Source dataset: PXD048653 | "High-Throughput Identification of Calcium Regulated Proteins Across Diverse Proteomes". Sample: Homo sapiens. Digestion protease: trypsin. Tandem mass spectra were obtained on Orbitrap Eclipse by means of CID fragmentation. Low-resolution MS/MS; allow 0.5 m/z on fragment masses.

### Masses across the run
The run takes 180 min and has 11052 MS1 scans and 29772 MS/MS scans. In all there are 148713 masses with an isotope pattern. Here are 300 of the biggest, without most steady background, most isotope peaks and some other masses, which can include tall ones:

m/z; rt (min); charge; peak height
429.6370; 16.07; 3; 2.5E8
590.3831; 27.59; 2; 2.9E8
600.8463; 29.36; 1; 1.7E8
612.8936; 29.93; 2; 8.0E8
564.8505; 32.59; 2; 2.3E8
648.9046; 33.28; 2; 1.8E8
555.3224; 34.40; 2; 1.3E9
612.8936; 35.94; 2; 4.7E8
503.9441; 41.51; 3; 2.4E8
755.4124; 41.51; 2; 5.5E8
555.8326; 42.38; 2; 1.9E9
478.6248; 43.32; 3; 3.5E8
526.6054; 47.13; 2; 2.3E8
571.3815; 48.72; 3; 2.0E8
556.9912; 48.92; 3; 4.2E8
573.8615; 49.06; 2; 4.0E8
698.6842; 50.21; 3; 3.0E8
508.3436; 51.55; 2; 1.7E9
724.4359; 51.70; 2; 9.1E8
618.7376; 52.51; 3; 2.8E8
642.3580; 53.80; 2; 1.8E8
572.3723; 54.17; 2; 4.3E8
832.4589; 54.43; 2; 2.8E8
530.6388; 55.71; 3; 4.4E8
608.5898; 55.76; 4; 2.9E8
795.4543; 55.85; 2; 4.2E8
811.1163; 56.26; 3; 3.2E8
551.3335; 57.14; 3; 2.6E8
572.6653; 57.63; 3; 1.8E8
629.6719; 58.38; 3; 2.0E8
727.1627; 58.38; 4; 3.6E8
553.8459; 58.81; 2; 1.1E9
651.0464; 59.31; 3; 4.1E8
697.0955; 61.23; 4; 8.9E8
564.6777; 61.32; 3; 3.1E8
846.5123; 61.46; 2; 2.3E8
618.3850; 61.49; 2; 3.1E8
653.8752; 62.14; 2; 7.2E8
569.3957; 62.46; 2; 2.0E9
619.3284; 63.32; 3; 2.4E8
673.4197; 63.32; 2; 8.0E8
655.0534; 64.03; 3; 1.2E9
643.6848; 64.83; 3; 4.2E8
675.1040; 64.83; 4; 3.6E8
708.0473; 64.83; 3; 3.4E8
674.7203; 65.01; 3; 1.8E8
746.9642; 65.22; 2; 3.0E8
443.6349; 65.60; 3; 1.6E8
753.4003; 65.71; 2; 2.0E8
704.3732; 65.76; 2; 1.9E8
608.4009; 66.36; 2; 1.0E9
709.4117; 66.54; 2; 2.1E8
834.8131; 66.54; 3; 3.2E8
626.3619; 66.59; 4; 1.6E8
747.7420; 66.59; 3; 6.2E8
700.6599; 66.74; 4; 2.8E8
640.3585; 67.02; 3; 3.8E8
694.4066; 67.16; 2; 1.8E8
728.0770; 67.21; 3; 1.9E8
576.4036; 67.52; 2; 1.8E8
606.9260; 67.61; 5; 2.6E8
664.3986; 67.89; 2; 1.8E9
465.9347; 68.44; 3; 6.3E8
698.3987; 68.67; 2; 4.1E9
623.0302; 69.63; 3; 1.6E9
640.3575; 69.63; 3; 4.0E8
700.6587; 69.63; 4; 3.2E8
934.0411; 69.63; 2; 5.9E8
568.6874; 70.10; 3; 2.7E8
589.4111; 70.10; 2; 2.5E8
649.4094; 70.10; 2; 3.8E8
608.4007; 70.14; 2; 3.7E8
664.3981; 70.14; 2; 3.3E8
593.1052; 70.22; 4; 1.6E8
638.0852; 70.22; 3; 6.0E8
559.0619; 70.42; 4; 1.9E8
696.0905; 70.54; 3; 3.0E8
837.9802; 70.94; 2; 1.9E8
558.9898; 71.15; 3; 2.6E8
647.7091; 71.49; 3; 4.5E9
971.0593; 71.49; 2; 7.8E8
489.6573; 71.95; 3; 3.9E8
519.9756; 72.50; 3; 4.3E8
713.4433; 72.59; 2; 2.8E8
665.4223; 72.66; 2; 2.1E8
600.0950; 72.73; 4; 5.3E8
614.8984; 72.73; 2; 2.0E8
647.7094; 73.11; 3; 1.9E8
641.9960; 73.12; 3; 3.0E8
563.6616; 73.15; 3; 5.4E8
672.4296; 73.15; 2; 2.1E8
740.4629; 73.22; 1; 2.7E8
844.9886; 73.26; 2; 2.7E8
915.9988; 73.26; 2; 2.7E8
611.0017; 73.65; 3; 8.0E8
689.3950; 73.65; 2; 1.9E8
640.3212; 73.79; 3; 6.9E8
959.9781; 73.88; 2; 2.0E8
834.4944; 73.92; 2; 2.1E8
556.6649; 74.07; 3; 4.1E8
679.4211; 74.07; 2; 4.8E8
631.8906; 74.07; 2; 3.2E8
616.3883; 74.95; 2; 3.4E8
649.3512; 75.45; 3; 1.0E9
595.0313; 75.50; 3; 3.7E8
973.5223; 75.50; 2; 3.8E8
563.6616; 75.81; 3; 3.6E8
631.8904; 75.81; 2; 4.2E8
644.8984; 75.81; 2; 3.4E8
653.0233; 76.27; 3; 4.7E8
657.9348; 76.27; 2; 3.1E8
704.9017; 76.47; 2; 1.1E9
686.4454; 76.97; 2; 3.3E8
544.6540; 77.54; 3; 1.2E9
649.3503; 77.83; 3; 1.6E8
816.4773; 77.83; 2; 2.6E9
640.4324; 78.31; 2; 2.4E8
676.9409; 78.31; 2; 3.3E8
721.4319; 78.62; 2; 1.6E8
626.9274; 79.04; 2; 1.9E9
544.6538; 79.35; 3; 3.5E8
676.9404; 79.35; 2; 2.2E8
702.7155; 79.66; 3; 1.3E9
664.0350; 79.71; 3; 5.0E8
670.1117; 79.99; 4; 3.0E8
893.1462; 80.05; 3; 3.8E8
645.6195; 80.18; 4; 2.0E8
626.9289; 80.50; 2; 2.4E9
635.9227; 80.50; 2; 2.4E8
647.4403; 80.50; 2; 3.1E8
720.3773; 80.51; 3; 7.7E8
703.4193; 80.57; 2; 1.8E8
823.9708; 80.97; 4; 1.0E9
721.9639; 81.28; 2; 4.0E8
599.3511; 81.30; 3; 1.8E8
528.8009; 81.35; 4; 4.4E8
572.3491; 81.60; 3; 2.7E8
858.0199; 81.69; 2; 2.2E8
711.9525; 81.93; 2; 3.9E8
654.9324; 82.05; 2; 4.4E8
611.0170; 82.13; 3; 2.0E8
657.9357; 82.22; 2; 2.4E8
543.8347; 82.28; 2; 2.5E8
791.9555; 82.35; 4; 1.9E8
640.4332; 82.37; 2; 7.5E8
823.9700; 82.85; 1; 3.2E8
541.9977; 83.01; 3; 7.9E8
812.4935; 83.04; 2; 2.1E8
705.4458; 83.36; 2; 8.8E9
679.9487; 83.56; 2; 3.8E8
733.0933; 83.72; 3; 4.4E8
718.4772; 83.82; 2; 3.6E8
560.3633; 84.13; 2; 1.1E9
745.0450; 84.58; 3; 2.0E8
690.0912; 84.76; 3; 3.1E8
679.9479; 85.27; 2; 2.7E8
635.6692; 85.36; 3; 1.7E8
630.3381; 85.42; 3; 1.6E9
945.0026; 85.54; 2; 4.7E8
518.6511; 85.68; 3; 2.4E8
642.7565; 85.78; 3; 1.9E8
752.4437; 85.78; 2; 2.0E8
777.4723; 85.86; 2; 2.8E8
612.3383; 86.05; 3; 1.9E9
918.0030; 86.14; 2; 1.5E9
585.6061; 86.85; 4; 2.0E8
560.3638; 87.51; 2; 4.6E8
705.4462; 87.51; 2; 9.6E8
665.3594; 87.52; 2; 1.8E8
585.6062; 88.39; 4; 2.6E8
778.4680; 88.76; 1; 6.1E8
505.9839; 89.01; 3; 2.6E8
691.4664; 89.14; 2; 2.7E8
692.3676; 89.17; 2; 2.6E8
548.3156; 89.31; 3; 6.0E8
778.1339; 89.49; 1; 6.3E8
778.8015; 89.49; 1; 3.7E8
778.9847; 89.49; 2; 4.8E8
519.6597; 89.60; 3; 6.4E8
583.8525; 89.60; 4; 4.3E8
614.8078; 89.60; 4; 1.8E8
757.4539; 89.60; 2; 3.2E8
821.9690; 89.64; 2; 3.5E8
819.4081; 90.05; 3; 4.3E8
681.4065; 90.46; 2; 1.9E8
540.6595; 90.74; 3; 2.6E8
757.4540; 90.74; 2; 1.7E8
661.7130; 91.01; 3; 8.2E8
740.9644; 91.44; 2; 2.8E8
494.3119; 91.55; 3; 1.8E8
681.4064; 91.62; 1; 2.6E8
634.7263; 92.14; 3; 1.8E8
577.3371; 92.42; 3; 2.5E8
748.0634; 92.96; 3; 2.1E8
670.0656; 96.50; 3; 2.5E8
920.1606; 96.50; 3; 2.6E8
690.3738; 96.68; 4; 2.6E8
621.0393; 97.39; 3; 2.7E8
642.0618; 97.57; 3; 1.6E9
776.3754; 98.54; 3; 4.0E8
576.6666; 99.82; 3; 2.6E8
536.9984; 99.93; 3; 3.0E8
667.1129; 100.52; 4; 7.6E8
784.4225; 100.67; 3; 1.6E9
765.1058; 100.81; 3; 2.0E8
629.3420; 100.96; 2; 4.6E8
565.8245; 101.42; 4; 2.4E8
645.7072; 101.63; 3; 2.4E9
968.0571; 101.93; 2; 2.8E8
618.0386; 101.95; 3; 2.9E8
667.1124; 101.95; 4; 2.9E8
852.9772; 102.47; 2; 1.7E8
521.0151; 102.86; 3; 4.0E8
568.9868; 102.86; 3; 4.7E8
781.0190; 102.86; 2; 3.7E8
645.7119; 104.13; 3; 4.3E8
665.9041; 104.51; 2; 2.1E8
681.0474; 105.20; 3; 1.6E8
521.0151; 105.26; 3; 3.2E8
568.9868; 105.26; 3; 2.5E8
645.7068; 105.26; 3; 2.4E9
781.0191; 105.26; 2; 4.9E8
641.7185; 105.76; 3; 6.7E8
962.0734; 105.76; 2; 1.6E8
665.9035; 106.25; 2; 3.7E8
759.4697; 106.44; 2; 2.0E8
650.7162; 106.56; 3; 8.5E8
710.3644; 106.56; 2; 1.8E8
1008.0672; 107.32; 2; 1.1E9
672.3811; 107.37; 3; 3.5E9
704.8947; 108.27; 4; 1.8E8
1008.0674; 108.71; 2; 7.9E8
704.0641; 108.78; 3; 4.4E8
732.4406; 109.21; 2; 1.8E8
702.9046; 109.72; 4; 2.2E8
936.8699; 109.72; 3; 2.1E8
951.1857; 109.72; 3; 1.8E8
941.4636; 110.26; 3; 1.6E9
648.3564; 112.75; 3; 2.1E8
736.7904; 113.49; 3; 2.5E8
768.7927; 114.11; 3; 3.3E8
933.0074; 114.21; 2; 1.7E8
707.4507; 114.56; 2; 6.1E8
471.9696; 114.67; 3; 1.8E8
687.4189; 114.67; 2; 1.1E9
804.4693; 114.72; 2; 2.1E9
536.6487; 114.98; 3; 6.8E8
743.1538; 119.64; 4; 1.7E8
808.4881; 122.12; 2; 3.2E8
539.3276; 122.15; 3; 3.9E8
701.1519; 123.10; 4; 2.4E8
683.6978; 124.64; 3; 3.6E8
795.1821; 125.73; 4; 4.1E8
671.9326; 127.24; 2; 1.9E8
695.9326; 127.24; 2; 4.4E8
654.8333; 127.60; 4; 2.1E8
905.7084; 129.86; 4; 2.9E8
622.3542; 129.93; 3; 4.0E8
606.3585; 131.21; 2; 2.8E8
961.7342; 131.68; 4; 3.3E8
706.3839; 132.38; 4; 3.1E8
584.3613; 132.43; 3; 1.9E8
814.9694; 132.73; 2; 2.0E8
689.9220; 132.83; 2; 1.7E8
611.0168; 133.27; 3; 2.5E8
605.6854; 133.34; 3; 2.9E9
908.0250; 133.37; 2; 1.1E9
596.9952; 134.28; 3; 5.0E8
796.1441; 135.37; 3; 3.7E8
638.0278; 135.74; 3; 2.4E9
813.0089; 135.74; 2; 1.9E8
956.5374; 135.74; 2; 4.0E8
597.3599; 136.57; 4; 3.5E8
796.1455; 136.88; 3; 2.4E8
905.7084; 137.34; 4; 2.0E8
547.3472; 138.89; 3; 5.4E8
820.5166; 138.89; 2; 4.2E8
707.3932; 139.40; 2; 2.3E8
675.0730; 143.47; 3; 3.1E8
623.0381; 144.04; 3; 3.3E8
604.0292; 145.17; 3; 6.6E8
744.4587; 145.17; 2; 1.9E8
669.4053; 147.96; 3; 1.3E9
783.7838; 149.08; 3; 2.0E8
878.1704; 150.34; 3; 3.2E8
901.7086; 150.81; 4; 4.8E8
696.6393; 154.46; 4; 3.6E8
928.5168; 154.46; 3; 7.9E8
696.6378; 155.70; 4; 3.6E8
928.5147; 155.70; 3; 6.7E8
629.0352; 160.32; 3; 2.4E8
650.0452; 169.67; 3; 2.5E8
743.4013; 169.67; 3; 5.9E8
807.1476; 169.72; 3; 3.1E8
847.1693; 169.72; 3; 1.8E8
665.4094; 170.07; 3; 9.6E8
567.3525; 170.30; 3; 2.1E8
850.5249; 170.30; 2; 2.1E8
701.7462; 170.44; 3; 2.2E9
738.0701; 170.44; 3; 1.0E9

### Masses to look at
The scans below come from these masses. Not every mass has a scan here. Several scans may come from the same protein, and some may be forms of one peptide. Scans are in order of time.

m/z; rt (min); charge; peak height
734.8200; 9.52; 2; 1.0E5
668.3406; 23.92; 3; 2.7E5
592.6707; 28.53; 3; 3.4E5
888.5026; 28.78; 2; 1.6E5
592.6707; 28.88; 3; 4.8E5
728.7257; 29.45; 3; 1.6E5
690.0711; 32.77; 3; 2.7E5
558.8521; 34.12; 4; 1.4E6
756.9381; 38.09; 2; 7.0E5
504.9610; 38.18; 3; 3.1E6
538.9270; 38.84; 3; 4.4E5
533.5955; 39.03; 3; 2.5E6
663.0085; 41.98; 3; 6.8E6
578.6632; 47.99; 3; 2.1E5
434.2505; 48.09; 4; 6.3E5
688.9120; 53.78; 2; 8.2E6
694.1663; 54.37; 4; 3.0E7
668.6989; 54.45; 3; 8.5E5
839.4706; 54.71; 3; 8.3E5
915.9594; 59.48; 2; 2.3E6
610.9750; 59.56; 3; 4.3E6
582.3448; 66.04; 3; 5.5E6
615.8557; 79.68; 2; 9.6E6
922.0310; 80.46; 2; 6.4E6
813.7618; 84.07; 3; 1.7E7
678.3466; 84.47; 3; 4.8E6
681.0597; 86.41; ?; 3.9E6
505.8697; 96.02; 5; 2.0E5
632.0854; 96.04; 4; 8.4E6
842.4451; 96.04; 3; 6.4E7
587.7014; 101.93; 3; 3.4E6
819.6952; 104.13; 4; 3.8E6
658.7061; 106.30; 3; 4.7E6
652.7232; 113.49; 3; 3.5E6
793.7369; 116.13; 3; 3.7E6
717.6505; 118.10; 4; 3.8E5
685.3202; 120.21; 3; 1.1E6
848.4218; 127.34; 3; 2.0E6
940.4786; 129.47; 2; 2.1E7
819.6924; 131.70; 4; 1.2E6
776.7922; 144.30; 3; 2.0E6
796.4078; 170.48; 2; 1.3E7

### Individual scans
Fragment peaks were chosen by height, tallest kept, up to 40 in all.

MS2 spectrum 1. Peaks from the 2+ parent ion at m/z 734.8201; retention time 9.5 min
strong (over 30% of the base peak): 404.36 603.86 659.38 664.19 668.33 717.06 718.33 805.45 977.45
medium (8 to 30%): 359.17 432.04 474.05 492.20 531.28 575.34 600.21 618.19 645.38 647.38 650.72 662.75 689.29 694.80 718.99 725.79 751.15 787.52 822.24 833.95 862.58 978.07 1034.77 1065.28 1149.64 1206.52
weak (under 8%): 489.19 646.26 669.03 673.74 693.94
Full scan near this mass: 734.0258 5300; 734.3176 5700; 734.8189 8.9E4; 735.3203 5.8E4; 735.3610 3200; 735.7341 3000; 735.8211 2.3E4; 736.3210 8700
Peptide call: (tmtpro)-VNEASGDGDGED, 99%
Fragment assignments:
718.33 b4
805.45 b5
977.45 b7
664.19 y7
404.36 b1
492.20 y5
1149.64 b9
862.58 b6
647.38 b3
751.15 y8
1206.52 b10
822.24 y9
725.79 precursor-H2O(2+)
1065.28 y11
787.52 b5-H2O
474.05 y5-H2O

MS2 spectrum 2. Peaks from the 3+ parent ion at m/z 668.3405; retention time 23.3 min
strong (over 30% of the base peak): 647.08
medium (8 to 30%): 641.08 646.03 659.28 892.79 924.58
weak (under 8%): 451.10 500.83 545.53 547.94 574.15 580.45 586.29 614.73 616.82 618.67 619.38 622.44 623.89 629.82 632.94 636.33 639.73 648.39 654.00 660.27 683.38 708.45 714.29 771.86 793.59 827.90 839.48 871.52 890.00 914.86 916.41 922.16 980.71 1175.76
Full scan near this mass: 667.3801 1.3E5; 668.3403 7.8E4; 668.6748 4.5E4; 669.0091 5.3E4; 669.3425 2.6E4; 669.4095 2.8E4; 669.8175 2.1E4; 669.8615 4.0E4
Peptide call: (tmtpro)-RFYEQM(ox)NGPVAGASR, 90%
Fragment assignments:
580.45 a2
616.82 y12(2+)
1175.76 b6
871.52 b13(2+)
714.29 y8

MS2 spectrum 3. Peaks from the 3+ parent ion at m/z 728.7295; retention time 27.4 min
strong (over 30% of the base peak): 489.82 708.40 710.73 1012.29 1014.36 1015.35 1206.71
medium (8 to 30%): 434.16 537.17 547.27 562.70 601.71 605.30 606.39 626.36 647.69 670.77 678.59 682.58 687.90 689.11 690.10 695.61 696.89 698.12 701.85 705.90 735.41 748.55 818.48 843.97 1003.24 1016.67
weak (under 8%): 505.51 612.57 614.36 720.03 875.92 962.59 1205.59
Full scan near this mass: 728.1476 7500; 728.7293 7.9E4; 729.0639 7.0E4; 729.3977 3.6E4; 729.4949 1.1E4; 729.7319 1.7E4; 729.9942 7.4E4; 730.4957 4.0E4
Peptide call: (tmtpro)-EATELNEDGSQVK(tmtpro)R, 99%
Fragment assignments:
489.82 y6(2+)
1206.71 b8
547.27 y7(2+)
434.16 b1
735.41 b4
1205.59 y8-NH3
505.51 b2
875.92 y13(2+)
962.59 b6

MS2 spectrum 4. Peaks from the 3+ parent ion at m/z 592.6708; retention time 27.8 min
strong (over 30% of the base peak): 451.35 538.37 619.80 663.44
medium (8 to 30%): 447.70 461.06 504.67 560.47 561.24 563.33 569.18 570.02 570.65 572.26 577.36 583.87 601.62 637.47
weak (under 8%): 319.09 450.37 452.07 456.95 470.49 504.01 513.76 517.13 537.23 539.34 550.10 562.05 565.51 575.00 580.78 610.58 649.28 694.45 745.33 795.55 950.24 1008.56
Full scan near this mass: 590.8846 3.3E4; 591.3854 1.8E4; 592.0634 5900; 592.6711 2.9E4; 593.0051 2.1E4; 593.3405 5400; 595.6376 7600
Peptide call: (tmtpro)-SSSQTSGSLVSK(tmtpro), 99%
Fragment assignments:
538.37 y2
619.80 b10(2+)
451.35 y1
663.44 b11(2+)
561.24 b9-H2O(2+)
504.67 b8-H2O(2+)
637.47 y3
570.65 b9(2+)
447.70 y6(2+)
694.45 b4
513.76 b8(2+)
795.55 b5
470.49 b7(2+)
1008.56 b8-H2O
539.34 y2 isotope

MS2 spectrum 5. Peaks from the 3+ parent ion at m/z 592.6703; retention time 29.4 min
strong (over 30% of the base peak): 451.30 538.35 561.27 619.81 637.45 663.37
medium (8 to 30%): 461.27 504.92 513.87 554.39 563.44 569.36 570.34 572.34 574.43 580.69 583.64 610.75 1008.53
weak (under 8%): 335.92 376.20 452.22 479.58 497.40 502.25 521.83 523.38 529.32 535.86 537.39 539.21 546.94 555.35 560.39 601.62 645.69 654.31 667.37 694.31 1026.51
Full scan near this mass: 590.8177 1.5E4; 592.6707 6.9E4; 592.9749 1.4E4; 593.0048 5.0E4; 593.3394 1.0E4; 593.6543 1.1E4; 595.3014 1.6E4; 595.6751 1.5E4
The same precursor as scan 4, but 2 min later. The peaks in common include that scan's b4, b8(2+), b9(2+), b10(2+), b11(2+), y1, y2 and y3.
Peptide call: (tmtpro)-SSSQTSGSLVSK(tmtpro), 99%
Fragment assignments:
538.35 y2
619.81 b10(2+)
663.37 b11(2+)
451.30 y1
561.27 b9-H2O(2+)
637.45 y3
570.34 b9(2+)
610.75 b10-H2O(2+)
504.92 b8-H2O(2+)
461.27 b2-H2O or b7-H2O(2+)
513.87 b8(2+)
1008.53 b8-H2O
452.22 y1 isotope
694.31 b4
654.31 b11-H2O(2+)
539.21 y2 isotope
1026.51 b8

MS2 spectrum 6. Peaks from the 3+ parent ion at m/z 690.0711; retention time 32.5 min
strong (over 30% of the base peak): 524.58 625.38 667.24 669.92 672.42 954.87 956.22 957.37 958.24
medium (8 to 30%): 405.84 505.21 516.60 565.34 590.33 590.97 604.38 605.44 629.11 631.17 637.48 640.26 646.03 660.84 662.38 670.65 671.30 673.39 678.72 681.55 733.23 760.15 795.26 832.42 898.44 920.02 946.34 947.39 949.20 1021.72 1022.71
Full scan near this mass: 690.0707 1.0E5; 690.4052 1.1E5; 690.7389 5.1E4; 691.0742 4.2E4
Peptide call: (tmtpro)-TVVAGSSDAAQK(tmtpro)AVR, 99%
Fragment assignments:
524.58 y7(2+)
625.38 y9(2+)
1021.72 b8
832.42 y14(2+)
898.44 b13(2+)
637.48 b11-H2O(2+)
604.38 b3
733.23 y12(2+)
505.21 b2

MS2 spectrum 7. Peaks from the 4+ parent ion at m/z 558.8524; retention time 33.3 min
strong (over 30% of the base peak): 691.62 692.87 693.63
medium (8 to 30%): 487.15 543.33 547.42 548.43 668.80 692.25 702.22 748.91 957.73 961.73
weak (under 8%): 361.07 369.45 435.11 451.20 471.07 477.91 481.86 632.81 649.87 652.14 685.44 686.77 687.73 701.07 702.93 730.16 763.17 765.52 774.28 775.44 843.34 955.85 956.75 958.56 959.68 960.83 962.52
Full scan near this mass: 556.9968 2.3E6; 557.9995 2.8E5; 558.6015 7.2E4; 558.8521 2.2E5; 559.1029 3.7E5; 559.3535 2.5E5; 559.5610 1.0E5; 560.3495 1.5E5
Peptide call: (tmtpro)-K(tmtpro)MTGK(tmtpro)PEPK(tmtpro), 90%
Fragment assignments:
548.43 y2
487.15 b5(3+)
748.91 y8(2+)
730.16 b5(2+)
451.20 y1

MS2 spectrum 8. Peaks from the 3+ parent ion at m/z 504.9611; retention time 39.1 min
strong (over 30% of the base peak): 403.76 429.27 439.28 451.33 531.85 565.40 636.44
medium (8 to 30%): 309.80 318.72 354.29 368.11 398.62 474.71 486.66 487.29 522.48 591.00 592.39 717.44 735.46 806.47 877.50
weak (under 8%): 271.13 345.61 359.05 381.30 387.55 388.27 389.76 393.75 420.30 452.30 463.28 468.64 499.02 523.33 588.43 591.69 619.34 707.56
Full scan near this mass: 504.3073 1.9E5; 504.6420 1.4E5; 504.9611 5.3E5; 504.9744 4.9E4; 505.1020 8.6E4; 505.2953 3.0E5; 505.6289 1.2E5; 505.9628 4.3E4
Peptide call: (tmtpro)-AIVEC(cam)AGGK(tmtpro), 99%
Fragment assignments:
439.28 b5(2+)
565.40 y3
451.33 y1
636.44 y4
531.85 b8(2+)
474.71 b6(2+)
318.72 y4(2+)
877.50 b5
717.44 b4
398.62 y5(2+)
588.43 b3
499.02 precursor-H2O(3+)
452.30 y1 isotope
463.28 y6(2+)

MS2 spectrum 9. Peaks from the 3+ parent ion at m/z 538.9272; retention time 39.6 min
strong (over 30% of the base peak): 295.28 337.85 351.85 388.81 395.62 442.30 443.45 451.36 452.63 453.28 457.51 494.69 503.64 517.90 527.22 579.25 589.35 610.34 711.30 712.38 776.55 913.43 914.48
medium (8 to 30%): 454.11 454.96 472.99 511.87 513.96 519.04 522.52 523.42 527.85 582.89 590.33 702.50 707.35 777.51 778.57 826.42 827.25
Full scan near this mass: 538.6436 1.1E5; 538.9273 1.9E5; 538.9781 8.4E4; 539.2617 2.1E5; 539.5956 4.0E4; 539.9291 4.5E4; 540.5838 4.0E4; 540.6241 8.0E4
Peptide call: (tmtpro)-HFLSDTGM(ox)AC(cam)R, 99%
Fragment assignments:
295.28 b2(2+)
351.85 b3(2+)
442.30 b1
913.43 y8
452.63 b5(2+)
503.64 b6(2+)
589.35 b2
457.51 y8(2+)
610.34 y5
711.30 y6
702.50 b3
513.96 y9(2+)
590.33 b2 isotope
826.42 y7

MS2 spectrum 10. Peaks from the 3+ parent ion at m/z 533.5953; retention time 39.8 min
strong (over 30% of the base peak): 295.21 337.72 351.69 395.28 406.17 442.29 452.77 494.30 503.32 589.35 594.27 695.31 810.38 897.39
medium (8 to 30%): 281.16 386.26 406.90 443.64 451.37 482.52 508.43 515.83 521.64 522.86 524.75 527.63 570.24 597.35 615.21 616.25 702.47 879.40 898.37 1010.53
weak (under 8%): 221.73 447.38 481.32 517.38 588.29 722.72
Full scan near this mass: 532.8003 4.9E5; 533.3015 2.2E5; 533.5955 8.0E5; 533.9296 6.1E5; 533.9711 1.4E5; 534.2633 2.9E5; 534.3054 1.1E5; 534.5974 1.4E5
Relative to scan 9, the neutral mass is about 16.00 Da lighter. The peaks in common include scan 9's b1, b2, b2(2+), b3, b3(2+), b5(2+) and b6(2+). Shifted by that mass: scan 9's y5 to 594.27, y6 to 695.31, y7 to 810.38, y8 to 897.39.
Peptide call: (tmtpro)-HFLSDTGMAC(cam)R, 99%
Fragment assignments:
897.39 y8
452.77 b5(2+)
442.29 b1
295.21 b2(2+)
594.27 y5
351.69 b3(2+)
695.31 y6
503.32 b6(2+)
494.30 b6-H2O(2+)
589.35 b2
395.28 b4(2+)
810.38 y7
406.17 y3
879.40 y8-H2O
570.24 y10-H2O(2+)
702.47 b3
898.37 y8 isotope
597.35 b8(2+)
1010.53 y9
527.63 precursor-H2O(3+)
221.73 b1(2+)
588.29 b8-H2O(2+)

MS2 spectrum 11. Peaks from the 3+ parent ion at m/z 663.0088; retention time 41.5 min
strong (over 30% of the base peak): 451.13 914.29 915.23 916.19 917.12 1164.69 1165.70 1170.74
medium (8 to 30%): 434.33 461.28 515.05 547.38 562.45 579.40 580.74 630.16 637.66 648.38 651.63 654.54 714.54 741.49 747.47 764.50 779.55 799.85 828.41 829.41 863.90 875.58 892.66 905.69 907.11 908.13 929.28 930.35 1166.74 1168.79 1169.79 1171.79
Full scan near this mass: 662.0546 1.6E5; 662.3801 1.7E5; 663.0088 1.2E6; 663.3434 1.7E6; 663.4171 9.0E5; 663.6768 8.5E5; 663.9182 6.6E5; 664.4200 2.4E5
Peptide call: (tmtpro)-RFYEQMNGPVAGASR, 99%
Fragment assignments:
451.13 b4(2+)
637.66 b7(2+)
714.54 b9(2+) or y8
828.41 y9
907.11 b14(2+)
515.05 b5(2+)
863.90 b13(2+)
799.85 b11(2+)
829.41 y9 isotope
461.28 y5 or b1

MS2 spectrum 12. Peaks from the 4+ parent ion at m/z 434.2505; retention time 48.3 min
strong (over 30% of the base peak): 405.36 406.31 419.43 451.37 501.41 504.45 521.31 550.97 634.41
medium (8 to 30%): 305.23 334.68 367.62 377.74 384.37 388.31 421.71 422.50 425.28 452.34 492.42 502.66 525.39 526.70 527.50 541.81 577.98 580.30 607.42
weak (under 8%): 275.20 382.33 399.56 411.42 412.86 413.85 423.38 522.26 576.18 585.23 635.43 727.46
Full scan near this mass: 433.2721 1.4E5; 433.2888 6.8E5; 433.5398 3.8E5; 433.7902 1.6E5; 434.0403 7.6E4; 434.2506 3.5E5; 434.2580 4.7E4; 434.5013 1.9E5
Peptide call: (tmtpro)-TDLVHHFEK(tmtpro), 99%
Fragment assignments:
501.41 y5(2+)
451.37 y1
521.31 b2
550.97 y6(2+)
405.36 y7(3+)
634.41 b3
504.45 b6(2+)
452.34 y1 isotope
580.30 y2
367.62 y6(3+) or b4(2+)
577.98 b7(2+)
492.42 y5-H2O(2+)
607.42 y7(2+)
541.81 y6-H2O(2+)
334.68 y5(3+)
727.46 y3
522.26 b2 isotope
635.43 b3 isotope

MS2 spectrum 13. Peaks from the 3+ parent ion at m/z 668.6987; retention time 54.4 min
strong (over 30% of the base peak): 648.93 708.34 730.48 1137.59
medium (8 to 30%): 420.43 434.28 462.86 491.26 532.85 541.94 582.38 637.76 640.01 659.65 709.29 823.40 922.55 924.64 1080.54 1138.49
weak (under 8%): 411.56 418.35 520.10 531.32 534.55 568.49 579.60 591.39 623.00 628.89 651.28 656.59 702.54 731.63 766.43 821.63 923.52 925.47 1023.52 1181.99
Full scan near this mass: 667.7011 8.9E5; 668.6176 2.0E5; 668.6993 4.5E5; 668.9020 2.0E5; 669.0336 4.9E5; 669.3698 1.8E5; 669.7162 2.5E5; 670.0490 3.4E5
Peptide call: (tmtpro)-IIQAHGGTVDPTFTSR, 99%
Fragment assignments:
648.93 b10(2+)
708.34 y6
1137.59 y11
730.48 b4
922.55 y8
637.76 y12(2+)
823.40 y7
640.01 b10-H2O(2+)
434.28 b5(2+)
462.86 b6(2+)
924.64 b6
532.85 b8-H2O(2+)
582.38 b9-H2O(2+)
1080.54 y10
491.26 b7(2+)
541.94 b8(2+)
709.29 y6 isotope
1138.49 y11 isotope
591.39 b9(2+)
418.35 b1
923.52 y8 isotope
531.32 b2
821.63 b13(2+)
1023.52 y9
628.89 y12-H2O(2+)
925.47 b6 isotope
702.54 a4
731.63 b4 isotope

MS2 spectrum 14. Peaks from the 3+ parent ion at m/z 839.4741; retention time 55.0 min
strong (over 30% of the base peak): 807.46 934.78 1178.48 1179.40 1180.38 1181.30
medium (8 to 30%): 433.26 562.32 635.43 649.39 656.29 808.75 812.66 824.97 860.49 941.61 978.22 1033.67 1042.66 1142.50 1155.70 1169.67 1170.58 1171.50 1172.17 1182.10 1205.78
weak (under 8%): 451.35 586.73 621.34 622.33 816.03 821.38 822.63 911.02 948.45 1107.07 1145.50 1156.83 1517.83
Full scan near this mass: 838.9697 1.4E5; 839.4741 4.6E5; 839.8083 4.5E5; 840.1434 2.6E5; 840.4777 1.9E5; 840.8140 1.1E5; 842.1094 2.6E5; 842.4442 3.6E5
Peptide call: (tmtpro)-QESPPAAAVRPFTPQPSK(tmtpro), 90%
Fragment assignments:
934.78 y15(2+)
635.43 y3
941.61 b15(2+)
649.39 b3
978.22 y16(2+)
1042.66 y17(2+)
860.49 y5
433.26 b1
1205.78 y8
1033.67 b17(2+) or y17-H2O(2+)
656.29 b10(2+)
1155.70 b9
562.32 b2
451.35 y1
621.34 a3
1156.83 b9 isotope

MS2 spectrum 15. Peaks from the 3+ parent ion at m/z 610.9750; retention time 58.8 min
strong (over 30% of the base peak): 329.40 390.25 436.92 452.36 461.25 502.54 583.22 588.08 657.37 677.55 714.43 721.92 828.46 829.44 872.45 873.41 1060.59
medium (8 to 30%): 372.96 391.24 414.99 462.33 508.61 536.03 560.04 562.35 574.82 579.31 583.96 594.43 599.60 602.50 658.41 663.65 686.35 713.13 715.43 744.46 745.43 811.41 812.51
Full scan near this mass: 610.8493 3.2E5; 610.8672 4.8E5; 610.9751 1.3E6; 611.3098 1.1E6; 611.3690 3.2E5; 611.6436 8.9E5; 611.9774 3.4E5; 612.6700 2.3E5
Peptide call: (tmtpro)-FYEQMNGPVAGASR, 99%
Fragment assignments:
588.08 b7(2+)
872.45 b4
390.25 y4
461.25 y5
329.40 y7(2+)
714.43 y8
657.37 y7
828.46 y9
452.36 b1
372.96 b3(2+)
715.43 y8 isotope
744.46 b3
414.99 y9(2+)
391.24 y4 isotope
811.41 y9-NH3
462.33 y5 isotope

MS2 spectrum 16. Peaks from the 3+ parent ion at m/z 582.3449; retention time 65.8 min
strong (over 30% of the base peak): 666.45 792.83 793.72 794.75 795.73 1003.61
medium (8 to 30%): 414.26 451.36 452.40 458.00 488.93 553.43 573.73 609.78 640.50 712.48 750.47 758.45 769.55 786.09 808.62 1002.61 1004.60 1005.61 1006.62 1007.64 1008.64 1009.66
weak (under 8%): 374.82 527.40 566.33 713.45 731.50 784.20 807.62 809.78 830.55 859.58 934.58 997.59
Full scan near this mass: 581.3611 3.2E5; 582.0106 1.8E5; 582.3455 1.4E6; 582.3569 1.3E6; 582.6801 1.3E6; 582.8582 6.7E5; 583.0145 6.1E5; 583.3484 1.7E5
Peptide call: (tmtpro)-SSIRVEEIIPAAR, 99%
Fragment assignments:
666.45 b9(2+)
786.09 b12(2+)
750.47 b11(2+)
488.93 b6(2+)
553.43 b7(2+)
769.55 y7
640.50 y6
414.26 y4
609.78 b8(2+)
451.36 a2
731.50 b4-NH3
830.55 b5-NH3
374.82 b4(2+)
997.59 y9
527.40 y5

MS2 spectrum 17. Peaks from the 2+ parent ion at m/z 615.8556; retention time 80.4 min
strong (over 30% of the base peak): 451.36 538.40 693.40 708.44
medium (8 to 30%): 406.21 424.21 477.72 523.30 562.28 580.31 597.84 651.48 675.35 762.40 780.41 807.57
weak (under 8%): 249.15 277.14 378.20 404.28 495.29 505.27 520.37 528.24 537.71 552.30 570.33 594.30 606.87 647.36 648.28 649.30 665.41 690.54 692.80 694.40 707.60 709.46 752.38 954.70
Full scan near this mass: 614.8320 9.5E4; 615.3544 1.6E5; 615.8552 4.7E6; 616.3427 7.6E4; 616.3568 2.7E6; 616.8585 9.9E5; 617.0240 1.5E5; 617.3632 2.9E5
Peptide call: EFFVGLSK(tmtpro), 99%
Fragment assignments:
538.40 y2
708.44 y4
693.40 b6
451.36 y1
477.72 y6(2+)
424.21 b3
807.57 y5
780.41 b7
523.30 b4
562.28 b5-H2O
651.48 y3
580.31 b5
675.35 b6-H2O
762.40 b7-H2O
406.21 b3-H2O
606.87 precursor-H2O(2+)
665.41 a6
495.29 a4
505.27 b4-H2O
404.28 y5(2+)
277.14 b2
694.40 b6 isotope
249.15 a2
709.46 y4 isotope

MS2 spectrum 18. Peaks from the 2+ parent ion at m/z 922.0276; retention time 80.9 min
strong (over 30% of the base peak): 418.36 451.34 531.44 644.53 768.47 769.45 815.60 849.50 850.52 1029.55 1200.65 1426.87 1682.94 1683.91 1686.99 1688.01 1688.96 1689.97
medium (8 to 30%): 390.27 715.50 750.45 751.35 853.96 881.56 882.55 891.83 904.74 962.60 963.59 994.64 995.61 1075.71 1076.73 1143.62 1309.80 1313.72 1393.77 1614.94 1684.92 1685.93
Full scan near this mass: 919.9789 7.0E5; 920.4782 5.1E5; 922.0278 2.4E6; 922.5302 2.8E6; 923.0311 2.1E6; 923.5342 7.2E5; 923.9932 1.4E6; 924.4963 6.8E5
Peptide call: (tmtpro)-TEGSAVILGMEK(tmtpro), 90%
Fragment assignments:
451.34 y1
768.47 y4
849.50 b6
881.56 y5
1076.73 y7-NH3
962.60 b7
750.45 b5
994.64 y6
1075.71 b8

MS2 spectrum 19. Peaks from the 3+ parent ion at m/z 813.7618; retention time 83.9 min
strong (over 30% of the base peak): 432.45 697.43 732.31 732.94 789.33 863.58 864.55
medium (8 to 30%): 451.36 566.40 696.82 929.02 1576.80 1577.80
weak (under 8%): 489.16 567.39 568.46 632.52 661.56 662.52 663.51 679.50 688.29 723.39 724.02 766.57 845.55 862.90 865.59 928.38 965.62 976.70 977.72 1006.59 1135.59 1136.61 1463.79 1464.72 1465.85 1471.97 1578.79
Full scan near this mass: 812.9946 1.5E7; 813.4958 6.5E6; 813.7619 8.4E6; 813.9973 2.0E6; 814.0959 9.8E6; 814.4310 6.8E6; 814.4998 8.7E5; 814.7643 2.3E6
Peptide call: (tmtpro)-TLENDEEQEALPSLDK(tmtpro), 99%
Fragment assignments:
789.33 b11(2+)
863.58 y5
864.55 y5 isotope
732.31 b10(2+)
432.45 y5(2+)
566.40 y2
696.82 b9(2+)
1576.80 b11
451.36 y1
567.39 y2 isotope
679.50 y3
632.52 b8(2+)
845.55 y5-H2O
976.70 y6
766.57 y4
1135.59 b7
662.52 y3-NH3
723.39 b10-H2O(2+)
661.56 y3-H2O
1463.79 b10
1464.72 b10 isotope
977.72 y6 isotope
1006.59 b6

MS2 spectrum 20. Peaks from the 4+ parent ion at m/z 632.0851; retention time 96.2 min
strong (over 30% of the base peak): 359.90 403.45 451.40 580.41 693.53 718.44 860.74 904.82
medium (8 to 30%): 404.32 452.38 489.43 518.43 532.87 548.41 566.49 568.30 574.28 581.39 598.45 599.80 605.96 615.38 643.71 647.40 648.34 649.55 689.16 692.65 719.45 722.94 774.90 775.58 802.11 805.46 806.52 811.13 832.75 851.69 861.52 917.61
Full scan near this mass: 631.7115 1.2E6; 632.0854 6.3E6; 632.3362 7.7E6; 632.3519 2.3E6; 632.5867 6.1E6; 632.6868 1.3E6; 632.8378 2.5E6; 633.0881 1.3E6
Relative to scan 1, this peptide measures about 1056.69 Da heavier. Shared peaks include scan 1's b3, b4 and b5.
Peptide call: (tmtpro)-VNEASGDGDGEDAVVILEK(tmtpro), 99%
Fragment assignments:
451.40 y1
580.41 y2
718.44 b4
403.45 b5(2+)
359.90 b4(2+)
860.74 b15(2+) or y14(2+)
693.53 y3
904.82 y15(2+)
647.40 b3
581.39 y2 isotope
811.13 b14(2+)
452.38 y1 isotope
689.16 y10(2+)
806.52 y4
518.43 b2
832.75 y13(2+)
719.45 b4 isotope
805.46 b5
648.34 b3 isotope
774.90 y12(2+)
566.49 b9-H2O(2+)

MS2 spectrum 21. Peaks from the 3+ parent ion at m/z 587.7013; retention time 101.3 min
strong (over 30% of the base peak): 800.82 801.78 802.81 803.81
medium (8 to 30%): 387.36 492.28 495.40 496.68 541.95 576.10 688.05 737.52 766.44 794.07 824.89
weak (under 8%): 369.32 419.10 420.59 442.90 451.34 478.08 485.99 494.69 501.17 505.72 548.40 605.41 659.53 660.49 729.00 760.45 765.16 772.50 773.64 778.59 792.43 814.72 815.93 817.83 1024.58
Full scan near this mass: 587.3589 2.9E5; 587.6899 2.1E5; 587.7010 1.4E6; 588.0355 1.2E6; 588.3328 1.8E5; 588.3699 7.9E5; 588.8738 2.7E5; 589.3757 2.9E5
Peptide call: (tmtpro)-K(tmtpro)FVVYEVLR, 99%
Fragment assignments:
688.05 b6(2+)
737.52 b1 or b7(2+)
492.28 b3(2+)
794.07 b8(2+)
387.36 y3
541.95 b4(2+)
442.90 b2(2+)
778.59 y6
760.45 y6-H2O
1024.58 y8

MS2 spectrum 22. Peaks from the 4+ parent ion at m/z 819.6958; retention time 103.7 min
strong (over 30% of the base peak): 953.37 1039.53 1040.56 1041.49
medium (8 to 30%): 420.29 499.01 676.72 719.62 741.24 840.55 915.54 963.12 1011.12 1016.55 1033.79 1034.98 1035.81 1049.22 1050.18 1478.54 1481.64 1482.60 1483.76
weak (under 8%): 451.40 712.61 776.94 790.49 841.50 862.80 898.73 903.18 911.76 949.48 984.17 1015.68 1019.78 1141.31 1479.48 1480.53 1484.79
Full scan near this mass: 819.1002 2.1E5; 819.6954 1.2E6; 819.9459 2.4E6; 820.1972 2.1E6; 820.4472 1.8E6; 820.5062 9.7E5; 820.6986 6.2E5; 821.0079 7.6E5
Peptide call: (tmtpro)-DLWASK(tmtpro)NENEEILERPAQLANAR, 99%
Fragment assignments:
1034.98 b22(3+)
676.72 y12(2+)
963.12 b11(2+)
840.55 y8
499.01 y9(2+)
741.24 y13(2+)
420.29 b1
719.62 b3
915.54 y21(3+)
776.94 b8(2+)
862.80 y15(2+)
898.73 b10(2+)
841.50 y8 isotope
984.17 y17(2+)
1019.78 b12(2+)
712.61 b7(2+)
949.48 b19(3+)
451.40 y12(3+)
790.49 b4
911.76 b18(3+)

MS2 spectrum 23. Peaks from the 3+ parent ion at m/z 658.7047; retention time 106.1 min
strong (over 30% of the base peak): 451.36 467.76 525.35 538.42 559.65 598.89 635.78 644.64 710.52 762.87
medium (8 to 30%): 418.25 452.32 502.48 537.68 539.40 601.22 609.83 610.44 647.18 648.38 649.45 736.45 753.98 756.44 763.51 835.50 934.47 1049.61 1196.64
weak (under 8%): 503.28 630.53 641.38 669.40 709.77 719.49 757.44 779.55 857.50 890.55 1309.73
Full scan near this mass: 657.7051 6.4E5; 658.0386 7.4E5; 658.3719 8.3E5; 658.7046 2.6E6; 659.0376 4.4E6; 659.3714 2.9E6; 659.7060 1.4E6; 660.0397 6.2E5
Peptide call: (tmtpro)-NLAMGVNLTSMSK(tmtpro), 99%
Fragment assignments:
538.42 y2
762.87 b12(2+)
451.36 y1
559.65 b8(2+)
644.64 b10-H2O(2+)
539.40 y2 isotope
763.51 a5
609.83 b9(2+)
452.32 y1 isotope
756.44 y4
857.50 y5
709.77 b11-H2O(2+)
669.40 y3
890.55 b6
757.44 y4 isotope

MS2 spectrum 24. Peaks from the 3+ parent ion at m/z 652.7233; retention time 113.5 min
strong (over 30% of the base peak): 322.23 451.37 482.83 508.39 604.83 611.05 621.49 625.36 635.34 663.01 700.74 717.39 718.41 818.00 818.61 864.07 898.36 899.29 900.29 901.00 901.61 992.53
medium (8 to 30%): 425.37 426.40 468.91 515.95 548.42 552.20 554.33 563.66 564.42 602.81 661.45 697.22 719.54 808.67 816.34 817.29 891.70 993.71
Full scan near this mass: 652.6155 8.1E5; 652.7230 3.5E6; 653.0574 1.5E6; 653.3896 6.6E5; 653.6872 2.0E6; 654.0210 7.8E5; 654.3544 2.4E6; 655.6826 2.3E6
Peptide call: (tmtpro)-NK(tmtpro)LPFLPSEFR, 99%
Fragment assignments:
482.83 b3(2+)
818.00 b9(2+)
992.53 y8
604.83 b5(2+)
451.37 y3
322.23 y2
635.34 y5
993.71 y8 isotope
426.40 b2(2+)
661.45 b6(2+)
891.70 b10(2+)

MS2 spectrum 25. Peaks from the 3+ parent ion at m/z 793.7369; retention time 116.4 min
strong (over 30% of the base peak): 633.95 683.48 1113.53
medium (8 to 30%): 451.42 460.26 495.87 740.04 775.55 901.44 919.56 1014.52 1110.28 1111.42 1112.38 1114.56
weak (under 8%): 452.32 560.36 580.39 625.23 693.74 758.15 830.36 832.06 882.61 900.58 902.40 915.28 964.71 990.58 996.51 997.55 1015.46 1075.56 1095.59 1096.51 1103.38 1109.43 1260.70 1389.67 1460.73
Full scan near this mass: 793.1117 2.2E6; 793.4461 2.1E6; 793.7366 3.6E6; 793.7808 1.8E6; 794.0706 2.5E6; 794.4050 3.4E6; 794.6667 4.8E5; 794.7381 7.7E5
Peptide call: AEDNADTLALVFEAPNQEK(tmtpro), 99%
Fragment assignments:
633.95 y8(2+)
683.48 y9(2+)
1113.53 b11
460.26 y5(2+)
740.04 y10(2+)
495.87 y6(2+)
1014.52 b10
919.56 y5
451.42 y1 or b9(2+)
775.55 y11(2+)
1114.56 b11 isotope
901.44 b9
580.39 y2
560.36 y7(2+)
1460.73 b14
997.55 b10-NH3
1260.70 b12
1389.67 b13
1015.46 b10 isotope
1096.51 b11-NH3
1095.59 b11-H2O
830.36 b8
990.58 y6
882.61 y13(2+)
996.51 b10-H2O
832.06 y12(2+)
902.40 b9 isotope
900.58 b17(2+)

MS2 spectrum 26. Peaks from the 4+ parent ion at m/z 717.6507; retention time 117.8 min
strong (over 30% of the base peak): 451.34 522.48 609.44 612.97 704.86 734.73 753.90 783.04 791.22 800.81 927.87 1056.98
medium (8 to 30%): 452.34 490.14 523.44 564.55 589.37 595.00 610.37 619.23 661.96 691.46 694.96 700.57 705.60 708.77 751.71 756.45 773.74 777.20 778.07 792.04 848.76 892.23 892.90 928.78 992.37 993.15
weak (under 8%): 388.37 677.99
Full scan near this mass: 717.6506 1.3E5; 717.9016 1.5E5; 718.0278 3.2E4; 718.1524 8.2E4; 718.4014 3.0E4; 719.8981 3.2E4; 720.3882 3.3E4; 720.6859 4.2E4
Peptide call: (tmtpro)-K(tmtpro)QISSSDILDSAEEFSAK(tmtpro), 99%
Fragment assignments:
451.34 y1
522.48 y2
1056.98 b14(2+)
791.22 b9(2+)
609.44 y3
734.73 b8(2+)
927.87 b12(2+)
992.37 b13(2+)
848.76 b10(2+)
756.45 y4
892.23 b11(2+)
610.37 y3 isotope
523.44 y2 isotope
452.34 y1 isotope
490.14 b3(2+)
677.99 b7(2+)

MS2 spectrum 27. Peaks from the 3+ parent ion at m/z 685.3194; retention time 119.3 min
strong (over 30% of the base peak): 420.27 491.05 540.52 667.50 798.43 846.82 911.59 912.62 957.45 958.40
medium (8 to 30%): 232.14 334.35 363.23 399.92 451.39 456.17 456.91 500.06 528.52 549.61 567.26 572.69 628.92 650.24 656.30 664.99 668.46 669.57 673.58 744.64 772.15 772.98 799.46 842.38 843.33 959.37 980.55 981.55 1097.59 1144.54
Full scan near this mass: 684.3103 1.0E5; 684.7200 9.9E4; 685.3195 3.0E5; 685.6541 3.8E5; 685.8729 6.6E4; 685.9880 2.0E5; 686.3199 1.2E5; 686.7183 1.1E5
Peptide call: (tmtpro)-YQAMLSVDDC(cam)FGMGR, 99%
Fragment assignments:
540.52 b7-H2O(2+)
846.82 b12(2+)
957.45 y8
667.50 b3
420.27 y4
911.59 b5
798.43 b4
399.92 b4(2+)
500.06 b6(2+)
668.46 b3 isotope
572.69 y10(2+)
799.46 b4 isotope
567.26 y5
842.38 y7
744.64 b10(2+)
980.55 b6-H2O
363.23 y3
232.14 y2
628.92 y11(2+)
334.35 b3(2+)
549.61 b7(2+)
1097.59 b7

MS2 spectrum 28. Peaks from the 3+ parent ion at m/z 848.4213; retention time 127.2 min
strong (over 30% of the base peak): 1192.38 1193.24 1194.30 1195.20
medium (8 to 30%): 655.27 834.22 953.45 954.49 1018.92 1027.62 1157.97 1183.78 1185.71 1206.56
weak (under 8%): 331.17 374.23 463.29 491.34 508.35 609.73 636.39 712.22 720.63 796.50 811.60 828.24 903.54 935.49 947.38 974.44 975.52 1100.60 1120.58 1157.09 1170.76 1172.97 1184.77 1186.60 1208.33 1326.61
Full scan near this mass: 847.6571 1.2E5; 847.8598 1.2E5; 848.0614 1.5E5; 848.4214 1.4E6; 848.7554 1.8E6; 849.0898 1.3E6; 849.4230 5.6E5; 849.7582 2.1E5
Peptide call: (tmtpro)-WC(cam)SNTPFELIATEETERR, 90%
Fragment assignments:
953.45 b5
954.49 b5 isotope
834.22 b4-H2O
491.34 b1
974.44 y8-NH3
331.17 y2
1326.61 b8
463.29 a1
935.49 b5-H2O

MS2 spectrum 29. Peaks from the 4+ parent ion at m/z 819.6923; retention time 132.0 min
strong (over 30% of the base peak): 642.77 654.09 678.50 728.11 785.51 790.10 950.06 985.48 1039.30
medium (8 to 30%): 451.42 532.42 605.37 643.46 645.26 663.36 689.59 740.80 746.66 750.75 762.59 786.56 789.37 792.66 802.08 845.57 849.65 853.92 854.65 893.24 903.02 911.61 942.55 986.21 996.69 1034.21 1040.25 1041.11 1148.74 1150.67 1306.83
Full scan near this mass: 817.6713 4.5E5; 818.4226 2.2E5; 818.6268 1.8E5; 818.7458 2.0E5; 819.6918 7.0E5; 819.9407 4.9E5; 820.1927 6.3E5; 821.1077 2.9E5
Peptide call: (tmtpro)-VRPFSMFDAVDQSNAPPSFGTLRK(tmtpro), 90%
Fragment assignments:
654.09 y9(2+)
785.51 b11(2+)
642.77 b8(2+)
790.10 y12(2+)
985.48 b15(2+)
728.11 b10(2+)
678.50 b9(2+)
950.06 b14(2+)
996.69 y16(2+)
911.61 y14(2+)
853.92 y13(2+)
689.59 y10(2+)
849.65 b12(2+)
451.42 y1
893.24 b13(2+)
605.37 y8(2+)
1306.83 y9
1034.21 b16(2+)
532.42 a2

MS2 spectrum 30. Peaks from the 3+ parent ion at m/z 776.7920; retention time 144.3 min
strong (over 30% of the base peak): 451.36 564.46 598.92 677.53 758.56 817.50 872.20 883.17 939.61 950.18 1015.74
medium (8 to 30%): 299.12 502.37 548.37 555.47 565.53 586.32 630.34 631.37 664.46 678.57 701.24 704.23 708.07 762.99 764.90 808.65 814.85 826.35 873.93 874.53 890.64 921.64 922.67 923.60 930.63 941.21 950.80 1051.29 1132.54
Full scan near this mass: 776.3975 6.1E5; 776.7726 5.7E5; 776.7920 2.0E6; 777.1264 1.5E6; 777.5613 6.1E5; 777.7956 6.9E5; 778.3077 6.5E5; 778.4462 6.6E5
Peptide call: NLAMGVNLTSMSK(tmtpro)ILK(tmtpro), 99%
Fragment assignments:
564.46 y2
883.17 b14(2+)
677.53 y3
817.50 b13-H2O(2+)
872.20 y10(2+)
451.36 y1
1015.74 y13(2+)
758.56 y8(2+)
939.61 b15(2+)
950.18 y12(2+)
598.92 y5(2+)
1051.29 y14(2+)
708.07 y7(2+)
826.35 b13(2+)
555.47 y4(2+)
664.46 y6(2+)
921.64 y11(2+)
701.24 y14(3+)
1132.54 b11
930.63 b15-H2O(2+)
678.57 y3 isotope
299.12 b3
586.32 b6
565.53 y2 isotope
941.21 y12-H2O(2+)

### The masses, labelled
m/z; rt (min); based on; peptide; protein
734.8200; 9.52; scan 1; (tmtpro)-VNEASGDGDGED; DCPS
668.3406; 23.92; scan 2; (tmtpro)-RFYEQM(ox)NGPVAGASR; EEF1D
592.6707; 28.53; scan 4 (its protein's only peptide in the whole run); (tmtpro)-SSSQTSGSLVSK(tmtpro); CDKN2AIP (rests on one peptide)
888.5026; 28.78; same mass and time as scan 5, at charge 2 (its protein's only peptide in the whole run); (tmtpro)-SSSQTSGSLVSK(tmtpro); CDKN2AIP (rests on one peptide)
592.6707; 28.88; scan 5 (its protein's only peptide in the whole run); (tmtpro)-SSSQTSGSLVSK(tmtpro); CDKN2AIP (rests on one peptide)
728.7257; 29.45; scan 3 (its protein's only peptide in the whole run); (tmtpro)-EATELNEDGSQVK(tmtpro)R; RCCD1 (rests on one peptide)
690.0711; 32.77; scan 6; (tmtpro)-TVVAGSSDAAQK(tmtpro)AVR; DDAH2
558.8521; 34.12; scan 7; (tmtpro)-K(tmtpro)MTGK(tmtpro)PEPK(tmtpro); NT5DC1
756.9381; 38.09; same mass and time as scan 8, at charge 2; (tmtpro)-AIVEC(cam)AGGK(tmtpro); PAXIP1
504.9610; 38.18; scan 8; (tmtpro)-AIVEC(cam)AGGK(tmtpro); PAXIP1
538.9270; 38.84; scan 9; (tmtpro)-HFLSDTGM(ox)AC(cam)R; NT5DC1
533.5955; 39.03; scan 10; (tmtpro)-HFLSDTGMAC(cam)R; NT5DC1
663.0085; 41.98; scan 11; (tmtpro)-RFYEQMNGPVAGASR; EEF1D
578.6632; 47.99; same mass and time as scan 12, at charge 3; (tmtpro)-TDLVHHFEK(tmtpro); CRYBG3
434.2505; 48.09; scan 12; (tmtpro)-TDLVHHFEK(tmtpro); CRYBG3
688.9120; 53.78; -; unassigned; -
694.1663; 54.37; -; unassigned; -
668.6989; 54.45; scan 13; (tmtpro)-IIQAHGGTVDPTFTSR; PAXIP1
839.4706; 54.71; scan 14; (tmtpro)-QESPPAAAVRPFTPQPSK(tmtpro); TP53BP2
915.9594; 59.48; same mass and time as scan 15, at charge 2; (tmtpro)-FYEQMNGPVAGASR; EEF1D
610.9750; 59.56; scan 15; (tmtpro)-FYEQMNGPVAGASR; EEF1D
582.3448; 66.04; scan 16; (tmtpro)-SSIRVEEIIPAAR; USP24
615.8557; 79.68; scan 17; EFFVGLSK(tmtpro); DDAH2 (or a close relative)
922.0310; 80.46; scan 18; (tmtpro)-TEGSAVILGMEK(tmtpro); CRYBG3
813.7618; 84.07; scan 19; (tmtpro)-TLENDEEQEALPSLDK(tmtpro); NT5DC1
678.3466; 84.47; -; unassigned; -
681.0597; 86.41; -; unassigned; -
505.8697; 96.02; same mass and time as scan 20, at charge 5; (tmtpro)-VNEASGDGDGEDAVVILEK(tmtpro); DCPS
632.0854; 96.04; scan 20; (tmtpro)-VNEASGDGDGEDAVVILEK(tmtpro); DCPS
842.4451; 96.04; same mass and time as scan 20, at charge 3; (tmtpro)-VNEASGDGDGEDAVVILEK(tmtpro); DCPS
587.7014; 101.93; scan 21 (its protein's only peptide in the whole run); (tmtpro)-K(tmtpro)FVVYEVLR; UAP1 (rests on one peptide)
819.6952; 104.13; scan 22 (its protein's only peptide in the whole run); (tmtpro)-DLWASK(tmtpro)NENEEILERPAQLANAR; LIMA1 (rests on one peptide)
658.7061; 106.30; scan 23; (tmtpro)-NLAMGVNLTSMSK(tmtpro); PCNA
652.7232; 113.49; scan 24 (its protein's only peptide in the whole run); (tmtpro)-NK(tmtpro)LPFLPSEFR; LRR1 (rests on one peptide)
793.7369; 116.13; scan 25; AEDNADTLALVFEAPNQEK(tmtpro); PCNA
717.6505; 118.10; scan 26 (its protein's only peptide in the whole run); (tmtpro)-K(tmtpro)QISSSDILDSAEEFSAK(tmtpro); CEP192 (rests on one peptide)
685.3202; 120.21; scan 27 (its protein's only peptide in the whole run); (tmtpro)-YQAMLSVDDC(cam)FGMGR; P4HA2 (rests on one peptide)
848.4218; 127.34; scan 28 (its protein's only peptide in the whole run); (tmtpro)-WC(cam)SNTPFELIATEETERR; MTURN (rests on one peptide)
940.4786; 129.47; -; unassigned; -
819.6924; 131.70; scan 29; (tmtpro)-VRPFSMFDAVDQSNAPPSFGTLRK(tmtpro); TP53BP2
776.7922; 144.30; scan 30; NLAMGVNLTSMSK(tmtpro)ILK(tmtpro); PCNA
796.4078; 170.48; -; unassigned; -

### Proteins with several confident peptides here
- Scans 1 and 20: 2 peptides of m7GpppX diphosphatase (DCPS, Q96C86). These scans cover residues 68-86 of its 337 residues.
- Scans 2, 11 and 15: 2 peptides of Elongation factor 1-delta (EEF1D, P29692). These scans cover residues 24-38 of its 281 residues.
- Scans 6 and 17: 2 peptides of Putative hydrolase DDAH2 (DDAH2, O95865). These scans cover residues 135-142 and 183-197 of its 285 residues. 1 of the peptides could also come from a close relative.
- Scans 7, 9, 10 and 19: 3 peptides of 5'-nucleotidase domain-containing protein 1 (NT5DC1, Q5TFE4). These scans cover residues 110-120, 266-281 and 299-307 of its 455 residues.
- Scans 8 and 13: 2 peptides of PAX-interacting protein 1 (PAXIP1, Q6ZW49). These scans cover residues 632-647 and 993-1001 of its 1069 residues.
- Scans 12 and 18: 2 peptides of Very large A-kinase anchor protein (CRYBG3, Q68DQ2). These scans cover residues 1609-1620 and 2046-2054 of its 2970 residues.
- Scans 14 and 29: 2 peptides of Apoptosis-stimulating of p53 protein 2 (TP53BP2, Q13625). These scans cover residues 454-477 and 574-591 of its 1128 residues.
- Scans 23, 25 and 30: 3 peptides of Proliferating cell nuclear antigen (PCNA, P12004). These scans cover residues 65-80 and 92-110 of its 261 residues.